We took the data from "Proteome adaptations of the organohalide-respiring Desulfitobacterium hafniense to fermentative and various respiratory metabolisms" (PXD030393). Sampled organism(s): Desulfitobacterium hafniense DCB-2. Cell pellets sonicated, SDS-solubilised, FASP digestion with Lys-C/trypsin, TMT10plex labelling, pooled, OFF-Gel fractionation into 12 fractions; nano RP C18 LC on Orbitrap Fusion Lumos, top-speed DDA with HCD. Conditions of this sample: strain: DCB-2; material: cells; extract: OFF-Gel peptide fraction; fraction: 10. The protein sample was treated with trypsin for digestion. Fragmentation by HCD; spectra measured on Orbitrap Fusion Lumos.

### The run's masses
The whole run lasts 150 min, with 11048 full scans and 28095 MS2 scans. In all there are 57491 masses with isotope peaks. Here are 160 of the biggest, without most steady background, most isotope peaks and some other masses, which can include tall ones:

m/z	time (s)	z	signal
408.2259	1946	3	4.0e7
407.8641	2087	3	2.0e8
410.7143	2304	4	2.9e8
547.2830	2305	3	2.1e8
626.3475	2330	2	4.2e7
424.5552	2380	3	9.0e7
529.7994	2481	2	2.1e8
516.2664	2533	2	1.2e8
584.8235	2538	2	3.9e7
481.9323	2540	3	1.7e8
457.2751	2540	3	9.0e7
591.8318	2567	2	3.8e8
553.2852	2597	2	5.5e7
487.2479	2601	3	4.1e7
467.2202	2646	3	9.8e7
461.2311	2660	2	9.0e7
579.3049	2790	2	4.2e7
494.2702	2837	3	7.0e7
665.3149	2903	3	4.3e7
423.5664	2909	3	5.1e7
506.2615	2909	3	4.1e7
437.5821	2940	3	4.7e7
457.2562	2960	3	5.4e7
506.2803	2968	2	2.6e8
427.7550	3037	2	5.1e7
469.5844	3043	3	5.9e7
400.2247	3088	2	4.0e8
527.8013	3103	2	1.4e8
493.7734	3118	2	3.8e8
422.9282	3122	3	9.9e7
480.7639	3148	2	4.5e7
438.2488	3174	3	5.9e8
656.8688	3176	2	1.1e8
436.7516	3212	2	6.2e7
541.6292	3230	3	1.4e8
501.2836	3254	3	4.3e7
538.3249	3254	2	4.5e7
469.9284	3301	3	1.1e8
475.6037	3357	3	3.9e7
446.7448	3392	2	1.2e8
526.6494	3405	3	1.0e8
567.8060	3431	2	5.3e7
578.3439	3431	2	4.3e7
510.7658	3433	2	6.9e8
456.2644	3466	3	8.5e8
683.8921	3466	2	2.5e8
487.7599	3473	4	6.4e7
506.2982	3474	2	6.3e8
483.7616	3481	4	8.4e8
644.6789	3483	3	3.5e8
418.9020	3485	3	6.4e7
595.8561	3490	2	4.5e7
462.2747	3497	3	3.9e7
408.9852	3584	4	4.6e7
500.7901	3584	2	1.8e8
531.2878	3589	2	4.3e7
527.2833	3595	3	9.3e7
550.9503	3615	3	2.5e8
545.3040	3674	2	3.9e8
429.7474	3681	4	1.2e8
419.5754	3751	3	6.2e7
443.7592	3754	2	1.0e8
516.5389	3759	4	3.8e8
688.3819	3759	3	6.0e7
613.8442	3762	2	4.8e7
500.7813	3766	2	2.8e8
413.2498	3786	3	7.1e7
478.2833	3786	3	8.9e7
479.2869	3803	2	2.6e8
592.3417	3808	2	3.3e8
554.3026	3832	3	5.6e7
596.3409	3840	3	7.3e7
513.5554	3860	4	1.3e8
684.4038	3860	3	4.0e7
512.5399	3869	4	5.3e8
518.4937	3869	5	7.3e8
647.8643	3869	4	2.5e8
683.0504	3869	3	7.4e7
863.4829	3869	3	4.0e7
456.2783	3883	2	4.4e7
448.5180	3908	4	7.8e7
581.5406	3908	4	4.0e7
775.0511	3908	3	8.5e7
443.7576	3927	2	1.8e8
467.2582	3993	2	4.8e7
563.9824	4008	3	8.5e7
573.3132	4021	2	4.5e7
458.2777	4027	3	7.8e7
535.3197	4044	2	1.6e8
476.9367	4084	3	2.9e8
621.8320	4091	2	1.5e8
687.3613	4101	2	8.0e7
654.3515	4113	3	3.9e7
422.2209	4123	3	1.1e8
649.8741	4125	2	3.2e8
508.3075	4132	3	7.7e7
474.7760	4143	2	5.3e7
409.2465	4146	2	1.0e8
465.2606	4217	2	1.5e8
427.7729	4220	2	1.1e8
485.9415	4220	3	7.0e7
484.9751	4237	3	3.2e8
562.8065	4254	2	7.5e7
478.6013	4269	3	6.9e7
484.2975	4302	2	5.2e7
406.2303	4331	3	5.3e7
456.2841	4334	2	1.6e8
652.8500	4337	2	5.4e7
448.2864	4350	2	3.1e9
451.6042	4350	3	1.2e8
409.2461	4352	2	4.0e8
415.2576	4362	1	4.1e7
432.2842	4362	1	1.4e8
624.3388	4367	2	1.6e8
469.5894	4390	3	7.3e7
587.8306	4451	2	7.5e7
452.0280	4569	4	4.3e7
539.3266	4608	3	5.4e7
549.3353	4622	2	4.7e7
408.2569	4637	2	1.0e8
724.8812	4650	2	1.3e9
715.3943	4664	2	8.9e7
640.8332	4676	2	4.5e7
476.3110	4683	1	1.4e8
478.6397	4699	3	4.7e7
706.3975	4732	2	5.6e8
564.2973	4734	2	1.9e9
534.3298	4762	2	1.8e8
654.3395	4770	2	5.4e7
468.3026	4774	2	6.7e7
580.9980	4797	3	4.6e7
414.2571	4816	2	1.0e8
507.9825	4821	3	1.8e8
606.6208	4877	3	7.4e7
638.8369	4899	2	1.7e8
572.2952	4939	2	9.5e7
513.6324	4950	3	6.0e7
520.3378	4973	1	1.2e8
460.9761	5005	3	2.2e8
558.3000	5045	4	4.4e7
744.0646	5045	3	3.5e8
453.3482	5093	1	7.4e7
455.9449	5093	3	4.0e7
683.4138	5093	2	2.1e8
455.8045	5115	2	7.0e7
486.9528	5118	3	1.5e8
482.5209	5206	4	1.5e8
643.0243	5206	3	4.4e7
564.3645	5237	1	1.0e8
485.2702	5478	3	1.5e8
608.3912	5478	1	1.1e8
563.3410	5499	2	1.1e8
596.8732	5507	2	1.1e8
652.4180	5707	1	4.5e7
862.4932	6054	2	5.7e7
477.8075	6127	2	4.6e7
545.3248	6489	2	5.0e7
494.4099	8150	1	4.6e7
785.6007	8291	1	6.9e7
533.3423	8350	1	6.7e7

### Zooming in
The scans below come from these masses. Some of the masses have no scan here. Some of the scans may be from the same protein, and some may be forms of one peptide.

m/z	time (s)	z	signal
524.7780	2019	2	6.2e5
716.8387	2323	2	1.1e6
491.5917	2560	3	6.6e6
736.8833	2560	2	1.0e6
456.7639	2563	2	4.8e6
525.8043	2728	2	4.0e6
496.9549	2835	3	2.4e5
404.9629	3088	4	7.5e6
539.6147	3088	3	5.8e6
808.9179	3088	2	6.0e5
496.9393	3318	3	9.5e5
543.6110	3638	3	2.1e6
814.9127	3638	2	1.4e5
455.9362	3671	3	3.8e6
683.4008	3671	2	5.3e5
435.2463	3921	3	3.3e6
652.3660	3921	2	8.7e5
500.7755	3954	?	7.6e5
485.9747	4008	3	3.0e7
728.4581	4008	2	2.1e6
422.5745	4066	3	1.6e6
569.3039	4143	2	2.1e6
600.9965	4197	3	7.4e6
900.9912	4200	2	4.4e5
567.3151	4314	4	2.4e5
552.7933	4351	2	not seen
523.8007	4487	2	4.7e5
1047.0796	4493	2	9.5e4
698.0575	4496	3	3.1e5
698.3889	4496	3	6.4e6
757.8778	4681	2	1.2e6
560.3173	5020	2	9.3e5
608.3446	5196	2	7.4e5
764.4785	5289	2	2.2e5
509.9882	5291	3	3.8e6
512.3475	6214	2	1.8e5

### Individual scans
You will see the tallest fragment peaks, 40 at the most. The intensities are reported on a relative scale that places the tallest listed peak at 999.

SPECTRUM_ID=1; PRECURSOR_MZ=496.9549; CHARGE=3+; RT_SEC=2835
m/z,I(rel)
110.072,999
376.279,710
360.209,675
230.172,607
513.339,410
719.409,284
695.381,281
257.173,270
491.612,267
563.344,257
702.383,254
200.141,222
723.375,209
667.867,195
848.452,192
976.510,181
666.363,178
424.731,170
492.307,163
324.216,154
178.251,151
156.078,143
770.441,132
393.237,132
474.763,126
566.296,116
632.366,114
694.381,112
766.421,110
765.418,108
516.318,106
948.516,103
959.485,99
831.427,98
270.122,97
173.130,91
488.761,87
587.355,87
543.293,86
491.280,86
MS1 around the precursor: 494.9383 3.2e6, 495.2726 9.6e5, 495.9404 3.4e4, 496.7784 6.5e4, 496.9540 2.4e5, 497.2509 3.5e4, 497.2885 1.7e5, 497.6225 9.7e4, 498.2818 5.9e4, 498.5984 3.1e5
Assigned peaks: 376.279 y1+, 513.339 y2+, 257.173 y2++, 770.441 y4+, 719.409 b4+, 360.209 b4++, 848.452 b5+, 424.731 b5++, 976.510 b6+, 488.761 b6++, 543.293 y7-H2O++, 516.318 b2-NH3+, 587.355 b3-NH3+, 702.383 b4-NH3+, 831.427 b5-NH3+, 959.485 b6-NH3+, 948.516 a6+, 491.280 precursor-NH3+++, 110.072 imm(H), 230.172 tag ion
Possible sequences:
#1 (+229.16)-RFADEQHK(+229.16) (high)
Source protein: UPF0122 protein Dhaf_3762 (Dhaf_3762, B8FRL8)

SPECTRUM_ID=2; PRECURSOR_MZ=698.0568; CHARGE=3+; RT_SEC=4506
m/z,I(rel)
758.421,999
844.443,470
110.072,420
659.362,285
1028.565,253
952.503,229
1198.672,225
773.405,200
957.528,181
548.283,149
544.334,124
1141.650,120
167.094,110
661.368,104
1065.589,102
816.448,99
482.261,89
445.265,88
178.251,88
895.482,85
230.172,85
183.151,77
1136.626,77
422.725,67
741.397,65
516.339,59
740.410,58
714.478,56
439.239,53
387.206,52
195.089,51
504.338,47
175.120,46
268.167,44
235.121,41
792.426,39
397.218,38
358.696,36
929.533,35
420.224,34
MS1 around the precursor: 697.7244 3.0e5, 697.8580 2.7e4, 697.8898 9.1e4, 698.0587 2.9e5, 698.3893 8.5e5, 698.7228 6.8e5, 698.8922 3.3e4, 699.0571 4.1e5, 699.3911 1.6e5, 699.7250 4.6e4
Assigned peaks: 175.120 y1+, 420.224 y4+, 548.283 y6+, 661.368 y7+, 758.421 y8+, 895.482 y9+, 952.503 y10+, 1065.589 y11+, 1136.626 y12+, 445.265 b2+, 544.334 b3+, 740.410 y8-H2O+, 741.397 y8-NH3+, 439.239 y9-H2O++, 659.362 b12-NH3++, 516.339 a3+, 167.094 int. GH-CO, 195.089 int. GH, 235.121 int. HP, 268.167 int. PIG, 110.072 imm(H), 230.172 tag ion
Possible sequences:
#1 (+229.16)-TNVNGGAIALGHPIGASGTR (high)
Source protein: Acetyl-CoA acetyltransferase (Dhaf_2857, B8FXG1)

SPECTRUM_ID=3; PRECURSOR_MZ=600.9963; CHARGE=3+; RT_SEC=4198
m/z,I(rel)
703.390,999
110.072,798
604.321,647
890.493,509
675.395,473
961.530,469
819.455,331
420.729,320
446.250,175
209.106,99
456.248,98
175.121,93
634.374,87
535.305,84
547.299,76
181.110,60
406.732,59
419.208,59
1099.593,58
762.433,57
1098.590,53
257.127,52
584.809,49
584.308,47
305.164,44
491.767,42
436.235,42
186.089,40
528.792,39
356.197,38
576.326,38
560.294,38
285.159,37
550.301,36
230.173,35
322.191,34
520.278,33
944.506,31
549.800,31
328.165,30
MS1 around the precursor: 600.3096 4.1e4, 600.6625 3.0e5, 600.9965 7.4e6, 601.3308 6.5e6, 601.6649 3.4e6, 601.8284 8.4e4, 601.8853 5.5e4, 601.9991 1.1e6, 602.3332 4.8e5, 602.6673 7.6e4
Assigned peaks: 175.121 y1+, 322.191 y2+, 436.235 y3+, 535.305 y4+, 634.374 y5+, 762.433 y6+, 819.455 y7+, 890.493 y8+, 961.530 y9+, 1098.590 y10+, 549.800 y10++, 446.250 b2+, 547.299 b3+, 604.321 b4+, 703.390 b5+, 420.729 b6++, 456.248 b7++, 491.767 b8++, 520.278 b9++, 584.308 b10++, 305.164 y2-NH3+, 419.208 y3-NH3+, 944.506 y9-NH3+, 576.326 a4+, 675.395 a5+, 181.110 int. HA-CO, 186.089 int. GQ, 209.106 int. HA, 257.127 int. AGQ, 285.159 int. GQV, 328.165 int. AAGQ, 356.197 int. AGQV, 110.072 imm(H), 230.173 tag ion, 550.301 y10++ isotope, 584.809 b10++ isotope, 1099.593 y10+ isotope
Possible sequences:
#1 (+229.16)-TDTGVHAAGQVVNFR (very high)
Source protein: tRNA pseudouridine synthase A (truA, B8FTY6)

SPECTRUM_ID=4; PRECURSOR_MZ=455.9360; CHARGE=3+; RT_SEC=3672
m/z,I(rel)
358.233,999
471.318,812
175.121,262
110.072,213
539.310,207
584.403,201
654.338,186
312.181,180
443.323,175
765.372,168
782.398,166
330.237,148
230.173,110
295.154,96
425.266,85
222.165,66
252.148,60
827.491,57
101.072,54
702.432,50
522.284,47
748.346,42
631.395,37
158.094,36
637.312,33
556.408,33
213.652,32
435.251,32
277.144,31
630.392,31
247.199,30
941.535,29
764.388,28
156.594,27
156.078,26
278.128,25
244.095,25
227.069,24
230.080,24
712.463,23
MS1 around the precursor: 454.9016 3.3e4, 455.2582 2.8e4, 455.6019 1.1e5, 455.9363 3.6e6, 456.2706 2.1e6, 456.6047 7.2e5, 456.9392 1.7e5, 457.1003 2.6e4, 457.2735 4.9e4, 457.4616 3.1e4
Assigned peaks: 175.121 y1+, 312.181 y2+, 156.594 y2++, 425.266 y3+, 539.310 y4+, 654.338 y5+, 782.398 y6+, 358.233 b1+, 471.318 b2+, 584.403 b3+, 712.463 b4+, 827.491 b5+, 941.535 b6+, 158.094 y1-NH3+, 295.154 y2-NH3+, 522.284 y4-NH3+, 637.312 y5-NH3+, 764.388 y6-H2O+, 765.372 y6-NH3+, 330.237 a1+, 443.323 a2+, 556.408 a3+, 230.080 int. DN, 244.095 int. QD, 101.072 imm(Q), 110.072 imm(H), 230.173 tag ion
Possible sequences:
#1 (+229.16)-QIIQDNIHR (very high)
Source protein: tRNA uridine 5-carboxymethylaminomethyl modification enzyme MnmG (mnmG, B8G0L2)

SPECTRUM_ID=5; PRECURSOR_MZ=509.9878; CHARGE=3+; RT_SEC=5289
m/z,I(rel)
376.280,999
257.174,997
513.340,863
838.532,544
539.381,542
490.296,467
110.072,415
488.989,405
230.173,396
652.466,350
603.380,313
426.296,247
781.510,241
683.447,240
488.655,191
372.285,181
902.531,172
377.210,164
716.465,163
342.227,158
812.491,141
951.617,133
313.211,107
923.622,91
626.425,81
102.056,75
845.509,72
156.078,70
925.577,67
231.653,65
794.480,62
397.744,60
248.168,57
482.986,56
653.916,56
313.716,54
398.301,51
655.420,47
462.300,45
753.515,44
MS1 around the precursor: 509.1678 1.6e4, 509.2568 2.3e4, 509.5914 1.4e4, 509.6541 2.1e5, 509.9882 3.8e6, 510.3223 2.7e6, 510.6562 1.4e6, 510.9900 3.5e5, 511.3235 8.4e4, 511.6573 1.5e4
Assigned peaks: 376.280 y1+, 513.340 y2+, 257.174 y2++, 626.425 y3+, 313.716 y3++, 683.447 y4+, 342.227 y4++, 812.491 y5+, 925.577 y6+, 377.210 b1+, 490.296 b2+, 603.380 b3+, 716.465 b4+, 845.509 b5+, 902.531 b6+, 794.480 y5-H2O+, 397.744 y5-H2O++, 426.296 b2-CH4SO+, 539.381 b3-CH4SO+, 652.466 b4-CH4SO+, 781.510 b5-CH4SO+, 838.532 b6-CH4SO+, 951.617 b7-CH4SO+, 462.300 a2+, 488.655 precursor-CH4SO+++, 102.056 imm(E), 110.072 imm(H), 230.173 tag ion
Possible sequences:
#1 (+229.16)-M(+15.99)ILLEGLHK(+229.16) (very high)
Source protein: ABC transporter related (Dhaf_1042, B8FZM8)

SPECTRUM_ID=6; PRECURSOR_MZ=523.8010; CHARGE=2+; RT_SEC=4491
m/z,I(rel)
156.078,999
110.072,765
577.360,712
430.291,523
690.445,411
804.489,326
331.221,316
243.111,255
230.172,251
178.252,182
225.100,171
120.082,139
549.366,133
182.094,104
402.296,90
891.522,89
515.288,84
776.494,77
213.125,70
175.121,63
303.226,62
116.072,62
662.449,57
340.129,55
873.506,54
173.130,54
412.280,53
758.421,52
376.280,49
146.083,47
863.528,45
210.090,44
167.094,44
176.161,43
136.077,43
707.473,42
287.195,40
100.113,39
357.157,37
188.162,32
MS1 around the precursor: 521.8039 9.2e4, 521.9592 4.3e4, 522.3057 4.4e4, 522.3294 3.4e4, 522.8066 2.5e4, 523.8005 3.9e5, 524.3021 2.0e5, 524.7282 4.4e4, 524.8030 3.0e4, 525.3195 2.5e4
Assigned peaks: 156.078 y1+, 243.111 y2+, 357.157 y3+, 331.221 b1+, 430.291 b2+, 577.360 b3+, 690.445 b4+, 804.489 b5+, 891.522 b6+, 225.100 y2-H2O+, 340.129 y3-NH3+, 412.280 b2-H2O+, 873.506 b6-H2O+, 303.226 a1+, 402.296 a2+, 549.366 a3+, 662.449 a4+, 776.494 a5+, 863.528 a6+, 515.288 precursor-NH3++, 110.072 imm(H), 120.082 imm(F), 230.172 tag ion
Possible sequences:
#1 (+229.16)-TVFLNSH (very high)
Source protein: ABC transporter related (Dhaf_2248, B8FSR8)

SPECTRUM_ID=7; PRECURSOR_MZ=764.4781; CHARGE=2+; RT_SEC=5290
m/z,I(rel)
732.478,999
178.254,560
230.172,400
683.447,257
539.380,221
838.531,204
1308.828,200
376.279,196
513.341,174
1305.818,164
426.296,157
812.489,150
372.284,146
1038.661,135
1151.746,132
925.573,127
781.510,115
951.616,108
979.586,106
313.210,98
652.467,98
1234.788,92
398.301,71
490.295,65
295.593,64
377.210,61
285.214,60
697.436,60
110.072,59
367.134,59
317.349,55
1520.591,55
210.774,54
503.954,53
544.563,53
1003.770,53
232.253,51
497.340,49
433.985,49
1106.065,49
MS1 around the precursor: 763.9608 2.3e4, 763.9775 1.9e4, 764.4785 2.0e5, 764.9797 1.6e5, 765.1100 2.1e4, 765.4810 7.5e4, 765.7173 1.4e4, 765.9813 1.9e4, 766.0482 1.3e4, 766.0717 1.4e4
The same neutral mass as scan 5, at another charge and at about the same time. Recurring here: scan 5's b1+, b2+, y1+, y2+, y4+, y5+ and y6+.
Assigned peaks: 376.279 y1+, 513.341 y2+, 683.447 y4+, 812.489 y5+, 925.573 y6+, 1038.661 y7+, 1151.746 y8+, 377.210 b1+, 490.295 b2+, 426.296 b2-CH4SO+, 539.380 b3-CH4SO+, 652.467 b4-CH4SO+, 781.510 b5-CH4SO+, 838.531 b6-CH4SO+, 951.616 b7-CH4SO+, 732.478 precursor-CH4SO++, 110.072 imm(H), 230.172 tag ion
Possible sequences:
#1 (+229.16)-M(+15.99)ILLEGLHK(+229.16) (very high)
Source protein: ABC transporter related (Dhaf_1042, B8FZM8)

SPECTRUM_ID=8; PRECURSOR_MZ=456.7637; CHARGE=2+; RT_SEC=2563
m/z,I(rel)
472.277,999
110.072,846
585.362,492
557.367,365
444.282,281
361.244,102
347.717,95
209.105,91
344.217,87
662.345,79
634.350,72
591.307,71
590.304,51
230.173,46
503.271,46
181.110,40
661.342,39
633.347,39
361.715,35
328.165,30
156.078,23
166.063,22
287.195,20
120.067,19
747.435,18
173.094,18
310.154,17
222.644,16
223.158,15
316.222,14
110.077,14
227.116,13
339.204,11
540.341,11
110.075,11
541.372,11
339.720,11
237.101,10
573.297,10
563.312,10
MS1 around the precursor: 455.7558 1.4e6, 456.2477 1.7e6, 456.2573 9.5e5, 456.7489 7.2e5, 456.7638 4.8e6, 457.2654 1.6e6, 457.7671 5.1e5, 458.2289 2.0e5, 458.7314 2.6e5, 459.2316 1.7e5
Assigned peaks: 120.067 y1+, 328.165 y3+, 287.195 b1+, 344.217 b2+, 472.277 b3+, 585.362 b4+, 361.715 b5++, 173.094 y2-H2O+, 310.154 y3-H2O+, 316.222 a2+, 444.282 a3+, 557.367 a4+, 181.110 int. HA-CO, 209.105 int. HA, 110.072 imm(H), 230.173 tag ion
Possible sequences:
#1 (+229.16)-GGQIHAT (high)
Source protein: tRNA uridine 5-carboxymethylaminomethyl modification enzyme MnmG (mnmG, B8G0L2)

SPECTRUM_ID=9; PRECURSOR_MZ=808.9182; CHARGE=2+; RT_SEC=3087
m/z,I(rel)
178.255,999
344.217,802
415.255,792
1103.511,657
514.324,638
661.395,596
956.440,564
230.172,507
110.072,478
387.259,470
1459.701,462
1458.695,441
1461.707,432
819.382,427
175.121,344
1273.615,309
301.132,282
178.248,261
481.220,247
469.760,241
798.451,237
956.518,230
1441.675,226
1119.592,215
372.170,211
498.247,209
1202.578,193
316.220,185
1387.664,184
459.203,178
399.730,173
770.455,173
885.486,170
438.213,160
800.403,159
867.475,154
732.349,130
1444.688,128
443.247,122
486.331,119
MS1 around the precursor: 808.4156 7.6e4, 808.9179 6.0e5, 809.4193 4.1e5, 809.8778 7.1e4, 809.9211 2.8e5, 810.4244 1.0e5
Assigned peaks: 175.121 y1+, 498.247 y4+, 732.349 y6+, 819.382 y7+, 956.440 y8+, 1103.511 y9+, 1202.578 y10+, 1273.615 y11+, 344.217 b1+, 415.255 b2+, 514.324 b3+, 661.395 b4+, 798.451 b5+, 885.486 b6+, 443.247 b6++, 956.518 b7+, 1119.592 b8+, 481.220 y4-NH3+, 867.475 b6-H2O+, 469.760 b7-H2O++, 316.220 a1+, 387.259 a2+, 486.331 a3+, 770.455 a5+, 800.403 precursor-NH3++, 301.132 int. YH, 372.170 int. FHS, 459.203 int. HSAY, 110.072 imm(H), 230.172 tag ion
Possible sequences:
#1 (+229.16)-NAVFHSAYHGER (very high)
Source protein: Cytidine deaminase (Dhaf_4276, B8FUL1)

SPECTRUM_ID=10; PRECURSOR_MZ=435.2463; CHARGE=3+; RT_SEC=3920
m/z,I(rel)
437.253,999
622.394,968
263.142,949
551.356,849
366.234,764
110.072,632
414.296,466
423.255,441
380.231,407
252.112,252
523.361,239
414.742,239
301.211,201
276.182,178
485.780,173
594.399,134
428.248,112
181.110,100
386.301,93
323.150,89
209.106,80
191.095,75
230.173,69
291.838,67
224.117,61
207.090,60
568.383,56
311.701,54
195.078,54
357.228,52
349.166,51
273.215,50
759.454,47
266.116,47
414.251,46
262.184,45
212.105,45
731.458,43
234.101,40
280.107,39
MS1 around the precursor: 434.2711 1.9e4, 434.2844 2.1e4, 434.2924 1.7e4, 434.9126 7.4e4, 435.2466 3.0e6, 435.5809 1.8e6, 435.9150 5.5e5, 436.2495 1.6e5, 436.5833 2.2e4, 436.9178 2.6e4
Assigned peaks: 263.142 y2+, 301.211 b1+, 414.296 b2+, 551.356 b3+, 276.182 b3++, 622.394 b4+, 311.701 b4++, 759.454 b5+, 380.231 b5++, 437.253 b6++, 485.780 b7++, 428.248 b6-H2O++, 273.215 a1+, 386.301 a2+, 523.361 a3+, 594.399 a4+, 731.458 a5+, 181.110 int. HA-CO, 209.106 int. HA, 212.105 int. NP, 224.117 int. HN-CO, 252.112 int. HN, 323.150 int. AHN, 349.166 int. HNP, 110.072 imm(H), 230.173 tag ion
Possible sequences:
#1 (+229.16)-ALHAHNPAPF (very high)
Source protein: aminodeoxychorismate synthase (Dhaf_4443, B8FVP6)

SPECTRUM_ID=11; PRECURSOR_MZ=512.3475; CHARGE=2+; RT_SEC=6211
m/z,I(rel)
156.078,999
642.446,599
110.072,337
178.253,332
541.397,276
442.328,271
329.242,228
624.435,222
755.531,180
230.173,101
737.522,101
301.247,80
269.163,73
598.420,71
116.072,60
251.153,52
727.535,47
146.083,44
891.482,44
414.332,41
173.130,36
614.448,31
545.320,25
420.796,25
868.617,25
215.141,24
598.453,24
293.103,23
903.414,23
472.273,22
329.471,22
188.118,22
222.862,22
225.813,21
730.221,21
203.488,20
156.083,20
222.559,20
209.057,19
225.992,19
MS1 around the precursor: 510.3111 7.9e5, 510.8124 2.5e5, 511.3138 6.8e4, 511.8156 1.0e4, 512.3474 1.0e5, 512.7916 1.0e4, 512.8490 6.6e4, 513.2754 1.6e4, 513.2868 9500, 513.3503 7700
Assigned peaks: 156.078 y1+, 269.163 y2+, 329.242 b1+, 442.328 b2+, 541.397 b3+, 642.446 b4+, 755.531 b5+, 868.617 b6+, 251.153 y2-H2O+, 624.435 b4-H2O+, 737.522 b5-H2O+, 301.247 a1+, 414.332 a2+, 614.448 a4+, 727.535 a5+, 215.141 int. TL, 110.072 imm(H), 230.173 tag ion
Possible sequences:
#1 (+229.16)-VLVTLLH (very high)
Source protein: Acetyl-CoA acetyltransferase (Dhaf_2857, B8FXG1)

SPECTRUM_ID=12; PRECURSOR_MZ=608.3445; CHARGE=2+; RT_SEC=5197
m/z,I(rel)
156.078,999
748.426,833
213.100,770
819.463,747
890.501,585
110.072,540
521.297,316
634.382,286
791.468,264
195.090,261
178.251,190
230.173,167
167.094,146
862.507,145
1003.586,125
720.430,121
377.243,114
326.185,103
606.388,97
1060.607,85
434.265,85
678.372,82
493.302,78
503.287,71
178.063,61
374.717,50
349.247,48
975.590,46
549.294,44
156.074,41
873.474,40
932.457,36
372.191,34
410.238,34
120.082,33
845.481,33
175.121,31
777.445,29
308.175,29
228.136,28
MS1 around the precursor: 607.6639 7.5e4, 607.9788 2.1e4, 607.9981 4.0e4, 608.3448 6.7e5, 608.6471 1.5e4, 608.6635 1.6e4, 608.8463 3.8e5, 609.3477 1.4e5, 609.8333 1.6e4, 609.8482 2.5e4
Assigned peaks: 156.078 y1+, 213.100 y2+, 326.185 y3+, 377.243 b1+, 434.265 b2+, 521.297 b3+, 634.382 b4+, 748.426 b5+, 819.463 b6+, 890.501 b7+, 1003.586 b8+, 1060.607 b9+, 195.090 y2-H2O+, 308.175 y3-H2O+, 503.287 b3-H2O+, 873.474 b7-NH3+, 349.247 a1+, 493.302 a3+, 606.388 a4+, 720.430 a5+, 791.468 a6+, 862.507 a7+, 975.590 a8+, 228.136 int. LN, 372.191 int. GSLN, 110.072 imm(H), 120.082 imm(F), 230.173 tag ion
Possible sequences:
#1 (+229.16)-FGSLNAAIGH (very high)
Source protein: Cobalamin synthesis protein P47K (Dhaf_1916, B8FR41)

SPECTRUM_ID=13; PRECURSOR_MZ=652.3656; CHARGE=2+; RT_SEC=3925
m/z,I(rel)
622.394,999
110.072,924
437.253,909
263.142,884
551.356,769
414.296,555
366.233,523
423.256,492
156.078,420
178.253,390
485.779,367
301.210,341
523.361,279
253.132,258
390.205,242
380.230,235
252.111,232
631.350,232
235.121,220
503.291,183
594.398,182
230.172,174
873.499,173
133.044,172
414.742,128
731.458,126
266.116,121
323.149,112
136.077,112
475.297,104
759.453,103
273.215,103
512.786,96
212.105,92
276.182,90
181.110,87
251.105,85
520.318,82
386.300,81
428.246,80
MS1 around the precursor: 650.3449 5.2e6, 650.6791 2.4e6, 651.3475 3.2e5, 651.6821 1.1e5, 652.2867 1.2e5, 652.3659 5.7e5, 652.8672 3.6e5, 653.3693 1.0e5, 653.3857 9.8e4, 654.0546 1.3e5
Same neutral mass as scan 10, at another charge and at about the same time. Shared peaks include scan 10's b2+, b3+, b4+, b5+, b5++, b6++, b7++ and y2+.
Assigned peaks: 263.142 y2+, 301.210 b1+, 414.296 b2+, 551.356 b3+, 622.394 b4+, 759.453 b5+, 380.230 b5++, 873.499 b6+, 437.253 b6++, 485.779 b7++, 428.246 b6-H2O++, 512.786 b8-NH3++, 273.215 a1+, 386.300 a2+, 523.361 a3+, 594.398 a4+, 731.458 a5+, 212.105 int. NP, 252.111 int. HN, 323.149 int. AHN, 110.072 imm(H), 230.172 tag ion
Possible sequences:
#1 (+229.16)-ALHAHNPAPF (very high)
Source protein: aminodeoxychorismate synthase (Dhaf_4443, B8FVP6)

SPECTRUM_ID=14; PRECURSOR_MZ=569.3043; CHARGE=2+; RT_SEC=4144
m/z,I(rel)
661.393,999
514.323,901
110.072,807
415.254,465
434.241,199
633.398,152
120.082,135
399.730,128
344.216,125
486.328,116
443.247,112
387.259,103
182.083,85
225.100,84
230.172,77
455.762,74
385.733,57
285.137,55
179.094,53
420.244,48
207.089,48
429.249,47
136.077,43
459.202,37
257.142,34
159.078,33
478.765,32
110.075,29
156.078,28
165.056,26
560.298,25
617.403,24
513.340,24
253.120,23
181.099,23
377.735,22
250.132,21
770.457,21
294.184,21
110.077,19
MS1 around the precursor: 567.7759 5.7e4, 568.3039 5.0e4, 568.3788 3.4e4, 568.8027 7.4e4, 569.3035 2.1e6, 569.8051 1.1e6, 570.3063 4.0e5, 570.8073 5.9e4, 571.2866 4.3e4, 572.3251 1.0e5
Compared with scan 9, this peptide measures about 479.23 Da lighter. Recurring here: scan 9's b1+, b2+, b3+, b4+ and b6++. Shifted by that mass: that scan's y6+ to 253.120 (y2+ here).
Assigned peaks: 182.083 y1+, 253.120 y2+, 344.216 b1+, 415.254 b2+, 514.323 b3+, 661.393 b4+, 399.730 b5++, 443.247 b6++, 478.765 b7++, 459.202 y4-H2O+, 434.241 b6-H2O++, 387.259 a2+, 486.328 a3+, 633.398 a4+, 560.298 precursor-H2O++, 159.078 int. SA, 207.089 int. HS-H2O, 225.100 int. HS, 257.142 int. FH-CO, 285.137 int. FH, 110.072 imm(H), 120.082 imm(F), 136.077 imm(Y), 230.172 tag ion
Possible sequences:
#1 (+229.16)-NAVFHSAY (very high)
Source protein: Cytidine deaminase (Dhaf_4276, B8FUL1)

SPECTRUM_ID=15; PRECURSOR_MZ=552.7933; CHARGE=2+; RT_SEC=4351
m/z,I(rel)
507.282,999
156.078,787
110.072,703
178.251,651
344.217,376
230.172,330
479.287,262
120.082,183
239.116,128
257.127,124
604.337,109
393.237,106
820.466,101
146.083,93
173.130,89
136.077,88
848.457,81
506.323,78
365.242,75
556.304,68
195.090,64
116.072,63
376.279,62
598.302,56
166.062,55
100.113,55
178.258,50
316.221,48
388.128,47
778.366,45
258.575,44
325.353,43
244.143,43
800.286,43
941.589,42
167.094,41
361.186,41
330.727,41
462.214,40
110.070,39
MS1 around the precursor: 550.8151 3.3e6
Assigned peaks: 156.078 y1+, 257.127 y2+, 598.302 y5+, 344.217 b1+, 507.282 b2+, 604.337 b3+, 848.457 b5+, 239.116 y2-H2O+, 316.221 a1+, 479.287 a2+, 820.466 a5+, 110.072 imm(H), 120.082 imm(F), 136.077 imm(Y), 230.172 tag ion
Possible sequences:
#1 (+229.16)-NYPPFTH (high)
Source protein: Replication restart protein PriA (priA, B8FS82)

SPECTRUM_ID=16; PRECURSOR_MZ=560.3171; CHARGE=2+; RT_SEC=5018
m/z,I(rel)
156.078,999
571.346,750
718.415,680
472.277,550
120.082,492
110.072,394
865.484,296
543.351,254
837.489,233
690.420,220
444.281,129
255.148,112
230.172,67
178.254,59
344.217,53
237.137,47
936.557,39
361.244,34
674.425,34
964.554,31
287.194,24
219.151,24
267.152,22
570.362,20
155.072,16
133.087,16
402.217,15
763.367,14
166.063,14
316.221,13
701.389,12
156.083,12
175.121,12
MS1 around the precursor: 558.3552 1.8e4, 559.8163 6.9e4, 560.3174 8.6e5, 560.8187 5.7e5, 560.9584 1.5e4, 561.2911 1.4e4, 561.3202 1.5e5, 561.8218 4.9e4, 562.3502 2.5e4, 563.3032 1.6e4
Assigned peaks: 156.078 y1+, 255.148 y2+, 402.217 y3+, 287.194 b1+, 344.217 b2+, 472.277 b3+, 571.346 b4+, 718.415 b5+, 865.484 b6+, 964.554 b7+, 237.137 y2-H2O+, 701.389 b5-NH3+, 316.221 a2+, 444.281 a3+, 543.351 a4+, 690.420 a5+, 837.489 a6+, 936.557 a7+, 110.072 imm(H), 120.082 imm(F), 230.172 tag ion
Possible sequences:
#1 (+229.16)-GGQVFFVH (very high)
Source protein: Transcription-repair-coupling factor (mfd, B8FZB7)

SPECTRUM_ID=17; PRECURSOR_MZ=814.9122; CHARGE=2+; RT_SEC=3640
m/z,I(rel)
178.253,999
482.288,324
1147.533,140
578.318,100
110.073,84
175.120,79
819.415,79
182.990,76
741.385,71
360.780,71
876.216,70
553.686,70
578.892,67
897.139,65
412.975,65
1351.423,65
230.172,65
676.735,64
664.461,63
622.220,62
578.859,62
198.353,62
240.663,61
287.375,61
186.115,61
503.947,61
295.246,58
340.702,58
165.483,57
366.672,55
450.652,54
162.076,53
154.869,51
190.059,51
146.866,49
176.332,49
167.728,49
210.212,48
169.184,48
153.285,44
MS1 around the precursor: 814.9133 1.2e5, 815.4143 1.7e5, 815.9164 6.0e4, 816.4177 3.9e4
Assigned peaks: 175.120 y1+, 482.288 y4+, 578.318 b3+, 741.385 b4+, 1147.533 b7+, 110.073 imm(H), 230.172 tag ion
Possible sequences:
#1 (+229.16)-GYQYYQDGHIR (high)
Source protein: Zinc finger SWIM domain protein (Dhaf_2005, B8FRC7)

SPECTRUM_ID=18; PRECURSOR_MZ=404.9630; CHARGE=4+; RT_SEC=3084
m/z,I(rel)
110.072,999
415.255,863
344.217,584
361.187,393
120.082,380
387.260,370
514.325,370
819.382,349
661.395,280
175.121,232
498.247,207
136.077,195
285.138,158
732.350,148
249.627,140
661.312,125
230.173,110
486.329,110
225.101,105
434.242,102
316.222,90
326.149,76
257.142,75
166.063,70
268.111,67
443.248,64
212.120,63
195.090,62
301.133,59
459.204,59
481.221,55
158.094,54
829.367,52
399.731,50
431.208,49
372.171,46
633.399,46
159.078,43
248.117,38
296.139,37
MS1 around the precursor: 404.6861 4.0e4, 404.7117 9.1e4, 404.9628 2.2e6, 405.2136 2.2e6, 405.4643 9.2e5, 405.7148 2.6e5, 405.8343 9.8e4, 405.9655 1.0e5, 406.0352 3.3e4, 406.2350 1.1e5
The same neutral mass as scan 9, in a different charge state and at about the same time. Shared peaks include scan 9's b2+, b3+, b4+, b6++, y1+, y4+, y6+ and y7+.
Assigned peaks: 175.121 y1+, 361.187 y3+, 498.247 y4+, 249.627 y4++, 661.312 y5+, 732.350 y6+, 819.382 y7+, 344.217 b1+, 415.255 b2+, 514.325 b3+, 661.395 b4+, 399.731 b5++, 443.248 b6++, 158.094 y1-NH3+, 481.221 y4-NH3+, 434.242 b6-H2O++, 316.222 a1+, 387.260 a2+, 486.329 a3+, 633.399 a4+, 159.078 int. SA, 195.090 int. HG, 225.101 int. HS, 257.142 int. FH-CO, 285.138 int. FH, 296.139 int. HSA, 301.133 int. YH, 372.171 int. FHS, 459.204 int. HSAY, 110.072 imm(H), 120.082 imm(F), 136.077 imm(Y), 230.173 tag ion
Possible sequences:
#1 (+229.16)-NAVFHSAYHGER (very high)
Source protein: Cytidine deaminase (Dhaf_4276, B8FUL1)

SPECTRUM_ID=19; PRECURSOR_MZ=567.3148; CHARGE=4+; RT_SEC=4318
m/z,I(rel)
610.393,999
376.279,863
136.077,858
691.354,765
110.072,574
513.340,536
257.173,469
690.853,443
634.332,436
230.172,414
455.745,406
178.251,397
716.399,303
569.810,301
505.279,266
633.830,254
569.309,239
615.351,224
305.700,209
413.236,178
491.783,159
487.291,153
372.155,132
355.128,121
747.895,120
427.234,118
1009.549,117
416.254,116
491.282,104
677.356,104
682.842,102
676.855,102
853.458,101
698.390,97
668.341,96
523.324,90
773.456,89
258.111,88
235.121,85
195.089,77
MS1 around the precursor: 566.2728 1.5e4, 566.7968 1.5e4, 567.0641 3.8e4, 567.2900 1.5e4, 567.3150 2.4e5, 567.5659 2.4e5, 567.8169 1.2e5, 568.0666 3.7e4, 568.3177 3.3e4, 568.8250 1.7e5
Assigned peaks: 376.279 y1+, 513.340 y2+, 257.173 y2++, 610.393 y3+, 305.700 y3++, 773.456 y4+, 416.254 b1+, 487.291 b2+, 615.351 b3+, 716.399 b4+, 853.458 b5+, 427.234 b5++, 455.745 b6++, 1009.549 b7+, 505.279 b7++, 569.309 b8++, 633.830 b9++, 690.853 b10++, 698.390 b4-H2O+, 195.089 int. HG, 235.121 int. PH, 258.111 int. QE, 372.155 int. QEN, 110.072 imm(H), 136.077 imm(Y), 230.172 tag ion, 569.810 b8++ isotope
Possible sequences:
#1 (+229.16)-WAQTHGVQENIYPHK(+229.16) (very high)
Source protein: Tyrosine recombinase XerC (xerC, B8FPN6)

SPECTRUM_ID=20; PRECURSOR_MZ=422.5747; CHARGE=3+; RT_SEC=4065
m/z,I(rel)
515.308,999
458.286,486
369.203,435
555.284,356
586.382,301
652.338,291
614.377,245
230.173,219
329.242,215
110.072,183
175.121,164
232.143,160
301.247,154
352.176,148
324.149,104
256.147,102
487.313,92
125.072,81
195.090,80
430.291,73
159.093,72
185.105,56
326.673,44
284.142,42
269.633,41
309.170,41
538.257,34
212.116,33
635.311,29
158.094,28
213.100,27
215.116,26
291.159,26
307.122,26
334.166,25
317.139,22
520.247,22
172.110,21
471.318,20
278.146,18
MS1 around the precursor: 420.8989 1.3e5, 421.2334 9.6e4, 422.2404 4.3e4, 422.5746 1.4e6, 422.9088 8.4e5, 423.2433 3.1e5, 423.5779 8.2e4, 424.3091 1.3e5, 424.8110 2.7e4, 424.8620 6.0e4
Assigned peaks: 175.121 y1+, 232.143 y2+, 369.203 y3+, 185.105 y3++, 555.284 y4+, 278.146 y4++, 652.338 y5+, 326.673 y5++, 329.242 b1+, 458.286 b2+, 515.308 b3+, 614.377 b4+, 158.094 y1-NH3+, 215.116 y2-NH3+, 352.176 y3-NH3+, 538.257 y4-NH3+, 269.633 y4-NH3++, 635.311 y5-NH3+, 301.247 a1+, 430.291 a2+, 487.313 a3+, 586.382 a4+, 195.090 int. HG, 256.147 int. PW-CO, 284.142 int. PW, 324.149 int. WH, 110.072 imm(H), 159.093 imm(W), 230.173 tag ion
Possible sequences:
#1 (+229.16)-VEGVPWHGR (very high)
Source protein: 1,4-alpha-glucan branching enzyme GlgB (glgB, Q24VW3)

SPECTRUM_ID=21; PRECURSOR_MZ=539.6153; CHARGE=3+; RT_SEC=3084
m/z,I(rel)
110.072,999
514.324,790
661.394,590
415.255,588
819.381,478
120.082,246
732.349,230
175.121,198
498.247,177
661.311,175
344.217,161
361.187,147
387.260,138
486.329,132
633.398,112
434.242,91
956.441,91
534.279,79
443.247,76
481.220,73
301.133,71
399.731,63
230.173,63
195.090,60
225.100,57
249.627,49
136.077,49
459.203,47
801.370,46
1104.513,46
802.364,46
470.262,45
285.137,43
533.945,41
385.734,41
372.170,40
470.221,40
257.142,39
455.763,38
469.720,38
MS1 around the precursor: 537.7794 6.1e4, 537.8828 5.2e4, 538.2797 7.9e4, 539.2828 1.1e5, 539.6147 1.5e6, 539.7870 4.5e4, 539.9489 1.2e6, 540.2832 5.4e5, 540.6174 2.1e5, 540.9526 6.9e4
Same neutral mass as scan 18, in a different charge state and at about the same time. The peaks in common include scan 18's b6++, y1+, y3+, y4+, y4++, y5+, y6+ and y7+.
Assigned peaks: 175.121 y1+, 361.187 y3+, 498.247 y4+, 249.627 y4++, 661.311 y5+, 732.349 y6+, 819.381 y7+, 956.441 y8+, 344.217 b1+, 415.255 b2+, 514.324 b3+, 661.394 b4+, 399.731 b5++, 443.247 b6++, 481.220 y4-NH3+, 801.370 y7-H2O+, 802.364 y7-NH3+, 469.720 y8-H2O++, 434.242 b6-H2O++, 387.260 a2+, 486.329 a3+, 633.398 a4+, 195.090 int. HG, 225.100 int. HS, 257.142 int. FH-CO, 285.137 int. FH, 301.133 int. YH, 372.170 int. FHS, 459.203 int. HSAY, 110.072 imm(H), 120.082 imm(F), 136.077 imm(Y), 230.173 tag ion, 470.221 y8-H2O++ isotope
Possible sequences:
#1 (+229.16)-NAVFHSAYHGER (very high)
Source protein: Cytidine deaminase (Dhaf_4276, B8FUL1)

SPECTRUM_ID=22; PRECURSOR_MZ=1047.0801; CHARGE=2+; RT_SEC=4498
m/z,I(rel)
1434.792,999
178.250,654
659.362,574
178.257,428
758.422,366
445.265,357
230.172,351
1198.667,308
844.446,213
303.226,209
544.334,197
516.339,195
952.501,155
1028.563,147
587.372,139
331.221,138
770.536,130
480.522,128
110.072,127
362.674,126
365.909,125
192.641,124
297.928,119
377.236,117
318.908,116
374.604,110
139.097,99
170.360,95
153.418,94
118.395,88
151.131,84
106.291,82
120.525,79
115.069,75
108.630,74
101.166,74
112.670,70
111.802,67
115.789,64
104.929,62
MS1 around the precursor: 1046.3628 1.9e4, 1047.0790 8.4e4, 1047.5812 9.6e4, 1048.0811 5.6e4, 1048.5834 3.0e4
Against scan 2, the neutral mass is about 1.00 Da heavier. The peaks in common include scan 2's b2+, b3+, y8+ and y10+.
Assigned peaks: 758.422 y8+, 952.501 y10+, 1434.792 y16+, 331.221 b1+, 445.265 b2+, 544.334 b3+, 659.362 b4+, 844.446 b7+, 1028.563 b9+, 1198.667 b11+, 303.226 a1+, 516.339 a3+, 110.072 imm(H), 230.172 tag ion
Possible sequences:
#1 (+229.16)-TNVN(+0.98)GGAIALGHPIGASGTR (high)
Source protein: Acetyl-CoA acetyltransferase (Dhaf_2857, B8FXG1)

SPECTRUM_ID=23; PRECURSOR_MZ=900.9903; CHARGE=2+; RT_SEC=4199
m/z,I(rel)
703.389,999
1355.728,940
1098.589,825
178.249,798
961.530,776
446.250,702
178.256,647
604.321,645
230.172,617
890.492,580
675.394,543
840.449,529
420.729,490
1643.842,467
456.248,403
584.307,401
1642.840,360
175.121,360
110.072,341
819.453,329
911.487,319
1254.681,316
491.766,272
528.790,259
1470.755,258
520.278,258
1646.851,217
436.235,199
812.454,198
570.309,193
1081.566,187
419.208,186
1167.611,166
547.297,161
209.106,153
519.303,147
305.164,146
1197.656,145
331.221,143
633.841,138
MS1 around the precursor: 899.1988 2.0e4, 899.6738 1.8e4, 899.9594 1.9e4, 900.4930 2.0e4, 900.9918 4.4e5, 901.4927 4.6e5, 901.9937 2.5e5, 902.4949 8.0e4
The same neutral mass as scan 3, at another charge and at about the same time. Recurring here: scan 3's b9++, b10++, y1+, y3+, y7+, y8+, y9+ and y10+.
Assigned peaks: 175.121 y1+, 436.235 y3+, 819.453 y7+, 890.492 y8+, 961.530 y9+, 1098.589 y10+, 1197.656 y11+, 1254.681 y12+, 1355.728 y13+, 1470.755 y14+, 331.221 b1+, 446.250 b2+, 547.297 b3+, 604.321 b4+, 703.389 b5+, 840.449 b6+, 911.487 b7+, 456.248 b7++, 491.766 b8++, 520.278 b9++, 1167.611 b10+, 584.307 b10++, 633.841 b11++, 305.164 y2-NH3+, 419.208 y3-NH3+, 1081.566 y10-NH3+, 519.303 a3+, 675.394 a5+, 812.454 a6+, 209.106 int. HA, 110.072 imm(H), 230.172 tag ion
Possible sequences:
#1 (+229.16)-TDTGVHAAGQVVNFR (very high)
Source protein: tRNA pseudouridine synthase A (truA, B8FTY6)

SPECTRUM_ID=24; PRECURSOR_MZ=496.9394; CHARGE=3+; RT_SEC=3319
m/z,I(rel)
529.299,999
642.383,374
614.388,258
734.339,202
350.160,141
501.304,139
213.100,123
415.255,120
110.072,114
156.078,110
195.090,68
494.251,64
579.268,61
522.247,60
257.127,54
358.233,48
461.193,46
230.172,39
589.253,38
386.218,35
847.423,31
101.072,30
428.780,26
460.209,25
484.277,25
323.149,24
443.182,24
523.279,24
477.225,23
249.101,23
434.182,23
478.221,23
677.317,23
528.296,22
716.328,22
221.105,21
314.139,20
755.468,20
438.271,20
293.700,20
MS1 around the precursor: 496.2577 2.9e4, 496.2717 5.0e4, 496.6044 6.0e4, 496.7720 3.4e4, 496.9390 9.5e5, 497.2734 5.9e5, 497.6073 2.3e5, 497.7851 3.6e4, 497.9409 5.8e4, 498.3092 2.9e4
Assigned peaks: 156.078 y1+, 213.100 y2+, 350.160 y3+, 478.221 y4+, 677.317 y6+, 734.339 y7+, 847.423 y8+, 358.233 b2+, 415.255 b3+, 529.299 b4+, 642.383 b5+, 755.468 b6+, 195.090 y2-H2O+, 460.209 y4-H2O+, 461.193 y4-NH3+, 589.253 y5-NH3+, 501.304 a4+, 614.388 a5+, 257.127 int. QQ, 323.149 int. QHG, 101.072 imm(Q), 110.072 imm(H), 230.172 tag ion
Possible sequences:
#1 (+229.16)-GAGNLIGAQQHGH (very high)
Source protein: Transcription-repair-coupling factor (mfd, B8FZB7)

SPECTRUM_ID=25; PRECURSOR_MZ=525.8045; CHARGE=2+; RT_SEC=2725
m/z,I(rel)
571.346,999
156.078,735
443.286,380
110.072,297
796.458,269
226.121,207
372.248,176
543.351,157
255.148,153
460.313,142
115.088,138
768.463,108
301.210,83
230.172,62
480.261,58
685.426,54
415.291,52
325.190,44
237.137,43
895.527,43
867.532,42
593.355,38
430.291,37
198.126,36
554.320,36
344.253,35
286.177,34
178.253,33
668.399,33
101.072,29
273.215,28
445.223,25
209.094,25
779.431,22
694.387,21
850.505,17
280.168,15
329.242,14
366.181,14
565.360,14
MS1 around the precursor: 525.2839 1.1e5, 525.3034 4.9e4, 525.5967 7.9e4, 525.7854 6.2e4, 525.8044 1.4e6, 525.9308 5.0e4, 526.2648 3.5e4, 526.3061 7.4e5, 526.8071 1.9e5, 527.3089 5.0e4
Assigned peaks: 156.078 y1+, 255.148 y2+, 480.261 y4+, 301.210 b1+, 372.248 b2+, 443.286 b3+, 571.346 b4+, 668.399 b5+, 796.458 b6+, 895.527 b7+, 237.137 y2-H2O+, 366.181 y3-NH3+, 554.320 b4-NH3+, 779.431 b6-NH3+, 273.215 a1+, 344.253 a2+, 415.291 a3+, 543.351 a4+, 768.463 a6+, 867.532 a7+, 198.126 int. QP-CO, 226.121 int. QP, 325.190 int. PQV, 101.072 imm(Q), 110.072 imm(H), 230.172 tag ion
Possible sequences:
#1 (+229.16)-AAAQPQVH (very high)
Source protein: Histidinol-phosphate aminotransferase (hisC, B8FP20)

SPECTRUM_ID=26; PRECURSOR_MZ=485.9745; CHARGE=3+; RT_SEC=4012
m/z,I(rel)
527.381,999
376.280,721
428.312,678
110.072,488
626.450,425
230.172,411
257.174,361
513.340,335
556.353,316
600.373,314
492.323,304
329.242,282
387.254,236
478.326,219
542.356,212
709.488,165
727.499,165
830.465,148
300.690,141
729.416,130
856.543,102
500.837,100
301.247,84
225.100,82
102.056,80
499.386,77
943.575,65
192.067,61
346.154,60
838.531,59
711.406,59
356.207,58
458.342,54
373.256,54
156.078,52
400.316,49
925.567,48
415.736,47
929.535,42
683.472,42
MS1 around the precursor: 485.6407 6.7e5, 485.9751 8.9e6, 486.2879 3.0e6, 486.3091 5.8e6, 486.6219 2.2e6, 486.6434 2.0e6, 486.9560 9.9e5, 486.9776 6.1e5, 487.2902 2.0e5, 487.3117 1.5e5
Assigned peaks: 376.280 y1+, 513.340 y2+, 257.174 y2++, 600.373 y3+, 300.690 y3++, 729.416 y4+, 830.465 y5+, 415.736 y5++, 929.535 y6+, 329.242 b1+, 428.312 b2+, 527.381 b3+, 626.450 b4+, 727.499 b5+, 856.543 b6+, 943.575 b7+, 711.406 y4-H2O+, 356.207 y4-H2O++, 709.488 b5-H2O+, 838.531 b6-H2O+, 925.567 b7-H2O+, 301.247 a1+, 400.316 a2+, 499.386 a3+, 225.100 int. SH, 102.056 imm(E), 110.072 imm(H), 230.172 tag ion
Possible sequences:
#1 (+229.16)-VVVVTESHK(+229.16) (very high)
Source protein: S-layer domain protein (Dhaf_0491, B8FU09)

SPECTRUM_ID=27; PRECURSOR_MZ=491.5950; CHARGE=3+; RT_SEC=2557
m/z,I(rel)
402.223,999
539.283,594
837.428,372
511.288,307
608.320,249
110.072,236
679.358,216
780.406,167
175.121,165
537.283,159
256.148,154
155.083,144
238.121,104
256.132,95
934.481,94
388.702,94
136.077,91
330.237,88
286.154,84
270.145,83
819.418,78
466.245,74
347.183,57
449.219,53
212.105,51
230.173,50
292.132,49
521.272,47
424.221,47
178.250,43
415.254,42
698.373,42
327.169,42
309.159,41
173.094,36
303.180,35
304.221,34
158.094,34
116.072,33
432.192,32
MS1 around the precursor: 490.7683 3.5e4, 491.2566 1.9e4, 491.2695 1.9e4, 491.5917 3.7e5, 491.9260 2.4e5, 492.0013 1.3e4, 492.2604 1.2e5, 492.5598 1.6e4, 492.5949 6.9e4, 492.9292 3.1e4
Assigned peaks: 175.121 y1+, 303.180 y2+, 466.245 y3+, 537.283 y4+, 608.320 y5+, 679.358 y6+, 780.406 y7+, 837.428 y8+, 934.481 y9+, 402.223 b2+, 539.283 b3+, 270.145 b3++, 347.183 b5++, 158.094 y1-NH3+, 286.154 y2-NH3+, 449.219 y3-NH3+, 819.418 y8-H2O+, 521.272 b3-H2O+, 388.702 b6-H2O++, 424.221 b7-H2O++, 511.288 a3+, 155.083 int. PG, 173.094 int. TA, 238.121 int. PGT-H2O, 256.132 int. PGT, 292.132 int. YQ, 327.169 int. PGTA, 110.072 imm(H), 136.077 imm(Y), 230.173 tag ion
Possible sequences:
#1 (+229.16)-GDHPGTAAAYQR (high)
Source protein: aminodeoxychorismate synthase (Dhaf_4443, B8FVP6)

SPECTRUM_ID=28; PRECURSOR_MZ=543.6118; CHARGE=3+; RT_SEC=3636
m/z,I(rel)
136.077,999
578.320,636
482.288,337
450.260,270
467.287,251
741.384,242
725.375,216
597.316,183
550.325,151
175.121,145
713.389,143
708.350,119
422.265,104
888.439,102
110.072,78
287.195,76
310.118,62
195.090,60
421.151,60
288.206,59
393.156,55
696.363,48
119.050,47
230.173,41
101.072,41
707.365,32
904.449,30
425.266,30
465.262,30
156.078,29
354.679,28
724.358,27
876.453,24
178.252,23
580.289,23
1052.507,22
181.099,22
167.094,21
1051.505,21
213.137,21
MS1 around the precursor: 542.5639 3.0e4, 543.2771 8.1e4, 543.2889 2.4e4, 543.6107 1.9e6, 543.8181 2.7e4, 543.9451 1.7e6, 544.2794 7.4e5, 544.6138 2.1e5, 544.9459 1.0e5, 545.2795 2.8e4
The same neutral mass as scan 17, in a different charge state and at about the same time. The peaks in common include that scan's b3+, b4+, y1+ and y4+.
Assigned peaks: 175.121 y1+, 288.206 y2+, 425.266 y3+, 213.137 y3++, 482.288 y4+, 597.316 y5+, 725.375 y6+, 888.439 y7+, 1051.505 y8+, 287.195 b1+, 450.260 b2+, 578.320 b3+, 741.384 b4+, 904.449 b5+, 465.262 y4-NH3+, 580.289 y5-NH3+, 707.365 y6-H2O+, 708.350 y6-NH3+, 354.679 y6-NH3++, 724.358 b4-NH3+, 422.265 a2+, 550.325 a3+, 713.389 a4+, 876.453 a5+, 167.094 int. GH-CO, 195.090 int. GH, 310.118 int. DGH, 101.072 imm(Q), 110.072 imm(H), 136.077 imm(Y), 230.173 tag ion, 1052.507 y8+ isotope
Possible sequences:
#1 (+229.16)-GYQYYQDGHIR (very high)
Source protein: Zinc finger SWIM domain protein (Dhaf_2005, B8FRC7)

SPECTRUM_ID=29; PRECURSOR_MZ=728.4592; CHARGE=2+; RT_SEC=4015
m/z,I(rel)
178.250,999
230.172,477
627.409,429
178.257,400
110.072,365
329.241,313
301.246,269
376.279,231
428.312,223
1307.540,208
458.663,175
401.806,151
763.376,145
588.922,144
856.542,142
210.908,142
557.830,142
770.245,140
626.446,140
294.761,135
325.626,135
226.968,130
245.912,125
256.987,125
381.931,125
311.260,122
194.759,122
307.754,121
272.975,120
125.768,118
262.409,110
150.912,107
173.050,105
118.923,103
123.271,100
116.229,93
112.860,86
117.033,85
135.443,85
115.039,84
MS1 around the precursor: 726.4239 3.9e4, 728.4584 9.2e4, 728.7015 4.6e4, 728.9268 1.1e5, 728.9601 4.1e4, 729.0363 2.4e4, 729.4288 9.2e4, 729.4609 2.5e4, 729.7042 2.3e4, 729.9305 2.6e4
Same neutral mass as scan 26, at another charge and at about the same time. Shared peaks include scan 26's b1+, b2+, b4+, b6+ and y1+.
Assigned peaks: 376.279 y1+, 329.241 b1+, 428.312 b2+, 626.446 b4+, 856.542 b6+, 301.246 a1+, 110.072 imm(H), 230.172 tag ion
Possible sequences:
#1 (+229.16)-VVVVTESHK(+229.16) (very high)
Source protein: S-layer domain protein (Dhaf_0491, B8FU09)

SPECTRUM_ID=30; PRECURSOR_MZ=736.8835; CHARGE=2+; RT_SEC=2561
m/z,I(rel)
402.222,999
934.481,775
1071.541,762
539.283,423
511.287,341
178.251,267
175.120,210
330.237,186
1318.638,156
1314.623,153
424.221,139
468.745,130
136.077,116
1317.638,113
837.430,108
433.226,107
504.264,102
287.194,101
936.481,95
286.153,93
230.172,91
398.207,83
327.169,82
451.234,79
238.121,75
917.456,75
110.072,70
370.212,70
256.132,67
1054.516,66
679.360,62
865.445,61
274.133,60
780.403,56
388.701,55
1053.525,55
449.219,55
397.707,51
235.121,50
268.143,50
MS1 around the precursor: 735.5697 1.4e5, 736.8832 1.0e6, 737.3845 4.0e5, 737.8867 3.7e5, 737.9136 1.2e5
Same neutral mass as scan 27, in a different charge state and at about the same time. Shared peaks include that scan's b2+, b3+, y1+, y6+, y7+, y8+ and y9+.
Assigned peaks: 175.120 y1+, 679.360 y6+, 780.403 y7+, 837.430 y8+, 934.481 y9+, 1071.541 y10+, 287.194 b1+, 402.222 b2+, 539.283 b3+, 397.707 b6++, 865.445 b7+, 433.226 b7++, 936.481 b8+, 468.745 b8++, 504.264 b9++, 286.153 y2-NH3+, 449.219 y3-NH3+, 917.456 y9-NH3+, 1053.525 y10-H2O+, 1054.516 y10-NH3+, 388.701 b6-H2O++, 424.221 b7-H2O++, 511.287 a3+, 235.121 int. HP, 238.121 int. PGT-H2O, 256.132 int. PGT, 327.169 int. PGTA, 398.207 int. PGTAA, 110.072 imm(H), 136.077 imm(Y), 230.172 tag ion
Possible sequences:
#1 (+229.16)-GDHPGTAAAYQR (very high)
Source protein: aminodeoxychorismate synthase (Dhaf_4443, B8FVP6)

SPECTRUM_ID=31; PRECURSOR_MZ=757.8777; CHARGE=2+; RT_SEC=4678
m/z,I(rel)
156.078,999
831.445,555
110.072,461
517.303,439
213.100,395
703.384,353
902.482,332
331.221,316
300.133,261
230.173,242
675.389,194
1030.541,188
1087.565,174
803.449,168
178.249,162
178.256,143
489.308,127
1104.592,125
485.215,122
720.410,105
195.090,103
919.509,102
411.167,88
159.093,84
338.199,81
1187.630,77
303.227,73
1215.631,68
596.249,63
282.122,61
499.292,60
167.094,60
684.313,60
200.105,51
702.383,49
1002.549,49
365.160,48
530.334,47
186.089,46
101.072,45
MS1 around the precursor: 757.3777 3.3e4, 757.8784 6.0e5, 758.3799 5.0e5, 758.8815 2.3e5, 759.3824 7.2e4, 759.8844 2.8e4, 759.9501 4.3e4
Assigned peaks: 156.078 y1+, 213.100 y2+, 300.133 y3+, 485.215 y5+, 684.313 y7+, 331.221 b1+, 517.303 b2+, 703.384 b3+, 831.445 b4+, 902.482 b5+, 1030.541 b6+, 1087.565 b7+, 1215.631 b8+, 195.090 y2-H2O+, 282.122 y3-H2O+, 411.167 y4-NH3+, 596.249 y6-NH3+, 499.292 b2-H2O+, 303.227 a1+, 489.308 a2+, 675.389 a3+, 803.449 a4+, 1002.549 a6+, 1187.630 a8+, 186.089 int. QG, 200.105 int. QA, 101.072 imm(Q), 110.072 imm(H), 159.093 imm(W), 230.173 tag ion
Possible sequences:
#1 (+229.16)-TWWQAQGQSGH (very high)
Source protein: aminodeoxychorismate synthase (Dhaf_4443, B8FVP6)

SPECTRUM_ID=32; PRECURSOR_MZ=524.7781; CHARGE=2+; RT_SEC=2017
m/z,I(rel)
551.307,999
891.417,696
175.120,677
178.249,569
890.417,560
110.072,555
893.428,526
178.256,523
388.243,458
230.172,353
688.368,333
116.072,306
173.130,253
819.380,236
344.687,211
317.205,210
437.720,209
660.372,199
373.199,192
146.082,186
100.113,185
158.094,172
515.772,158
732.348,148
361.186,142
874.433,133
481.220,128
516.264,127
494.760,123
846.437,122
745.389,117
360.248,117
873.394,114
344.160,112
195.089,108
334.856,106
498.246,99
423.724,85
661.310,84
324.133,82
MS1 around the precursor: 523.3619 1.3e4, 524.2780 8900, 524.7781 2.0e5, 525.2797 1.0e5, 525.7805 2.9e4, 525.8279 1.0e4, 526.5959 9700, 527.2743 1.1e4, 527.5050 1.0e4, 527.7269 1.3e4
Relative to scan 9, the neutral mass is about 568.28 Da lighter. Shared peaks include that scan's y1+, y4+ and y6+. Shifted by that mass: that scan's b6+ to 317.205 (b1+ here), b7+ to 388.243 (b2+ here), b8+ to 551.307 (b3+ here).
Assigned peaks: 175.120 y1+, 361.186 y3+, 498.246 y4+, 661.310 y5+, 732.348 y6+, 317.205 b1+, 388.243 b2+, 551.307 b3+, 688.368 b4+, 344.687 b4++, 745.389 b5+, 373.199 b5++, 874.433 b6+, 437.720 b6++, 158.094 y1-NH3+, 344.160 y3-NH3+, 481.220 y4-NH3+, 360.248 a2+, 660.372 a4+, 846.437 a6+, 515.772 precursor-H2O++, 516.264 precursor-NH3++, 195.089 int. HG, 324.133 int. HGE, 110.072 imm(H), 230.172 tag ion
Possible sequences:
#1 (+229.16)-SAYHGER (very high)
Source protein: Cytidine deaminase (Dhaf_4276, B8FUL1)

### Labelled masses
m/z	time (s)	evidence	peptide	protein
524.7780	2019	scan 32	(+229.16)-SAYHGER	Cytidine deaminase (B8FUL1)
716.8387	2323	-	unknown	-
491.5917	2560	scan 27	(+229.16)-GDHPGTAAAYQR	aminodeoxychorismate synthase (B8FVP6)
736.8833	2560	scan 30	(+229.16)-GDHPGTAAAYQR	aminodeoxychorismate synthase (B8FVP6)
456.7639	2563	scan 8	(+229.16)-GGQIHAT	mnmG
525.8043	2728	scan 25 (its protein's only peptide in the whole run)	(+229.16)-AAAQPQVH	hisC (rests on one peptide)
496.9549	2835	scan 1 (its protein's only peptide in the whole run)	(+229.16)-RFADEQHK(+229.16)	UPF0122 protein Dhaf_3762 (B8FRL8) (rests on one peptide)
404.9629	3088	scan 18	(+229.16)-NAVFHSAYHGER	Cytidine deaminase (B8FUL1)
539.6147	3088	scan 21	(+229.16)-NAVFHSAYHGER	Cytidine deaminase (B8FUL1)
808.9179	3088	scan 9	(+229.16)-NAVFHSAYHGER	Cytidine deaminase (B8FUL1)
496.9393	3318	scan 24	(+229.16)-GAGNLIGAQQHGH	mfd
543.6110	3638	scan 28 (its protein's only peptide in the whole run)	(+229.16)-GYQYYQDGHIR	Zinc finger SWIM domain protein (B8FRC7) (rests on one peptide)
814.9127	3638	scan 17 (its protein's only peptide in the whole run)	(+229.16)-GYQYYQDGHIR	Zinc finger SWIM domain protein (B8FRC7) (rests on one peptide)
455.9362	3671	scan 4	(+229.16)-QIIQDNIHR	mnmG
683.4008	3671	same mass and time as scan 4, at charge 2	(+229.16)-QIIQDNIHR	mnmG
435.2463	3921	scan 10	(+229.16)-ALHAHNPAPF	aminodeoxychorismate synthase (B8FVP6)
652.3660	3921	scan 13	(+229.16)-ALHAHNPAPF	aminodeoxychorismate synthase (B8FVP6)
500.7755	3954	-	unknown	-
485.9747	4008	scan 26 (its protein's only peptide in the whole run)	(+229.16)-VVVVTESHK(+229.16)	S-layer domain protein (B8FU09) (rests on one peptide)
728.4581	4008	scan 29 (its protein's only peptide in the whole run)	(+229.16)-VVVVTESHK(+229.16)	S-layer domain protein (B8FU09) (rests on one peptide)
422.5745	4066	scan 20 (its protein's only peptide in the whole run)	(+229.16)-VEGVPWHGR	glgB (rests on one peptide)
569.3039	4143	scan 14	(+229.16)-NAVFHSAY	Cytidine deaminase (B8FUL1)
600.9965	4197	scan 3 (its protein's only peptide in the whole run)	(+229.16)-TDTGVHAAGQVVNFR	truA (rests on one peptide)
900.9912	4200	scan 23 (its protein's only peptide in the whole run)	(+229.16)-TDTGVHAAGQVVNFR	truA (rests on one peptide)
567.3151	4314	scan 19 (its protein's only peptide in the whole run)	(+229.16)-WAQTHGVQENIYPHK(+229.16)	xerC (rests on one peptide)
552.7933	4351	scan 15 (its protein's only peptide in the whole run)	(+229.16)-NYPPFTH	priA (rests on one peptide)
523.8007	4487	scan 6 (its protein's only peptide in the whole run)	(+229.16)-TVFLNSH	ABC transporter related (B8FSR8) (rests on one peptide)
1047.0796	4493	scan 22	(+229.16)-TNVN(+0.98)GGAIALGHPIGASGTR	Acetyl-CoA acetyltransferase (B8FXG1)
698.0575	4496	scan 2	(+229.16)-TNVNGGAIALGHPIGASGTR	Acetyl-CoA acetyltransferase (B8FXG1)
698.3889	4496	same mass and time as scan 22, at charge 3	(+229.16)-TNVN(+0.98)GGAIALGHPIGASGTR	Acetyl-CoA acetyltransferase (B8FXG1)
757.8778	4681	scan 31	(+229.16)-TWWQAQGQSGH	aminodeoxychorismate synthase (B8FVP6)
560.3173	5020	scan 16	(+229.16)-GGQVFFVH	mfd
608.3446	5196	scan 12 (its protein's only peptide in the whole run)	(+229.16)-FGSLNAAIGH	Cobalamin synthesis protein P47K (B8FR41) (rests on one peptide)
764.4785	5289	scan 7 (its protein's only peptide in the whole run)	(+229.16)-M(+15.99)ILLEGLHK(+229.16)	ABC transporter related (B8FZM8) (rests on one peptide)
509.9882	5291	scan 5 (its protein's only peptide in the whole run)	(+229.16)-M(+15.99)ILLEGLHK(+229.16)	ABC transporter related (B8FZM8) (rests on one peptide)
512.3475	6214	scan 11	(+229.16)-VLVTLLH	Acetyl-CoA acetyltransferase (B8FXG1)

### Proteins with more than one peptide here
- Scans 2, 11 and 22: 2 peptides of Acetyl-CoA acetyltransferase (Dhaf_2857, B8FXG1). These scans cover residues 338-364 of its 392 residues.
- Scans 4 and 8: 2 peptides of tRNA uridine 5-carboxymethylaminomethyl modification enzyme MnmG (mnmG, B8G0L2). These scans cover residues 259-267 and 631-637 of its 637 residues.
- Scans 9, 14, 18, 21 and 32: 3 peptides of Cytidine deaminase (Dhaf_4276, B8FUL1). These scans cover residues 66-77 of its 139 residues.
- Scans 10, 13, 27, 30 and 31: 3 peptides of aminodeoxychorismate synthase (Dhaf_4443, B8FVP6). These scans cover residues 190-200, 404-415 and 495-504 of its 721 residues.
- Scans 16 and 24: 2 peptides of Transcription-repair-coupling factor (mfd, B8FZB7). These scans cover residues 856-863 and 1001-1013 of its 1197 residues.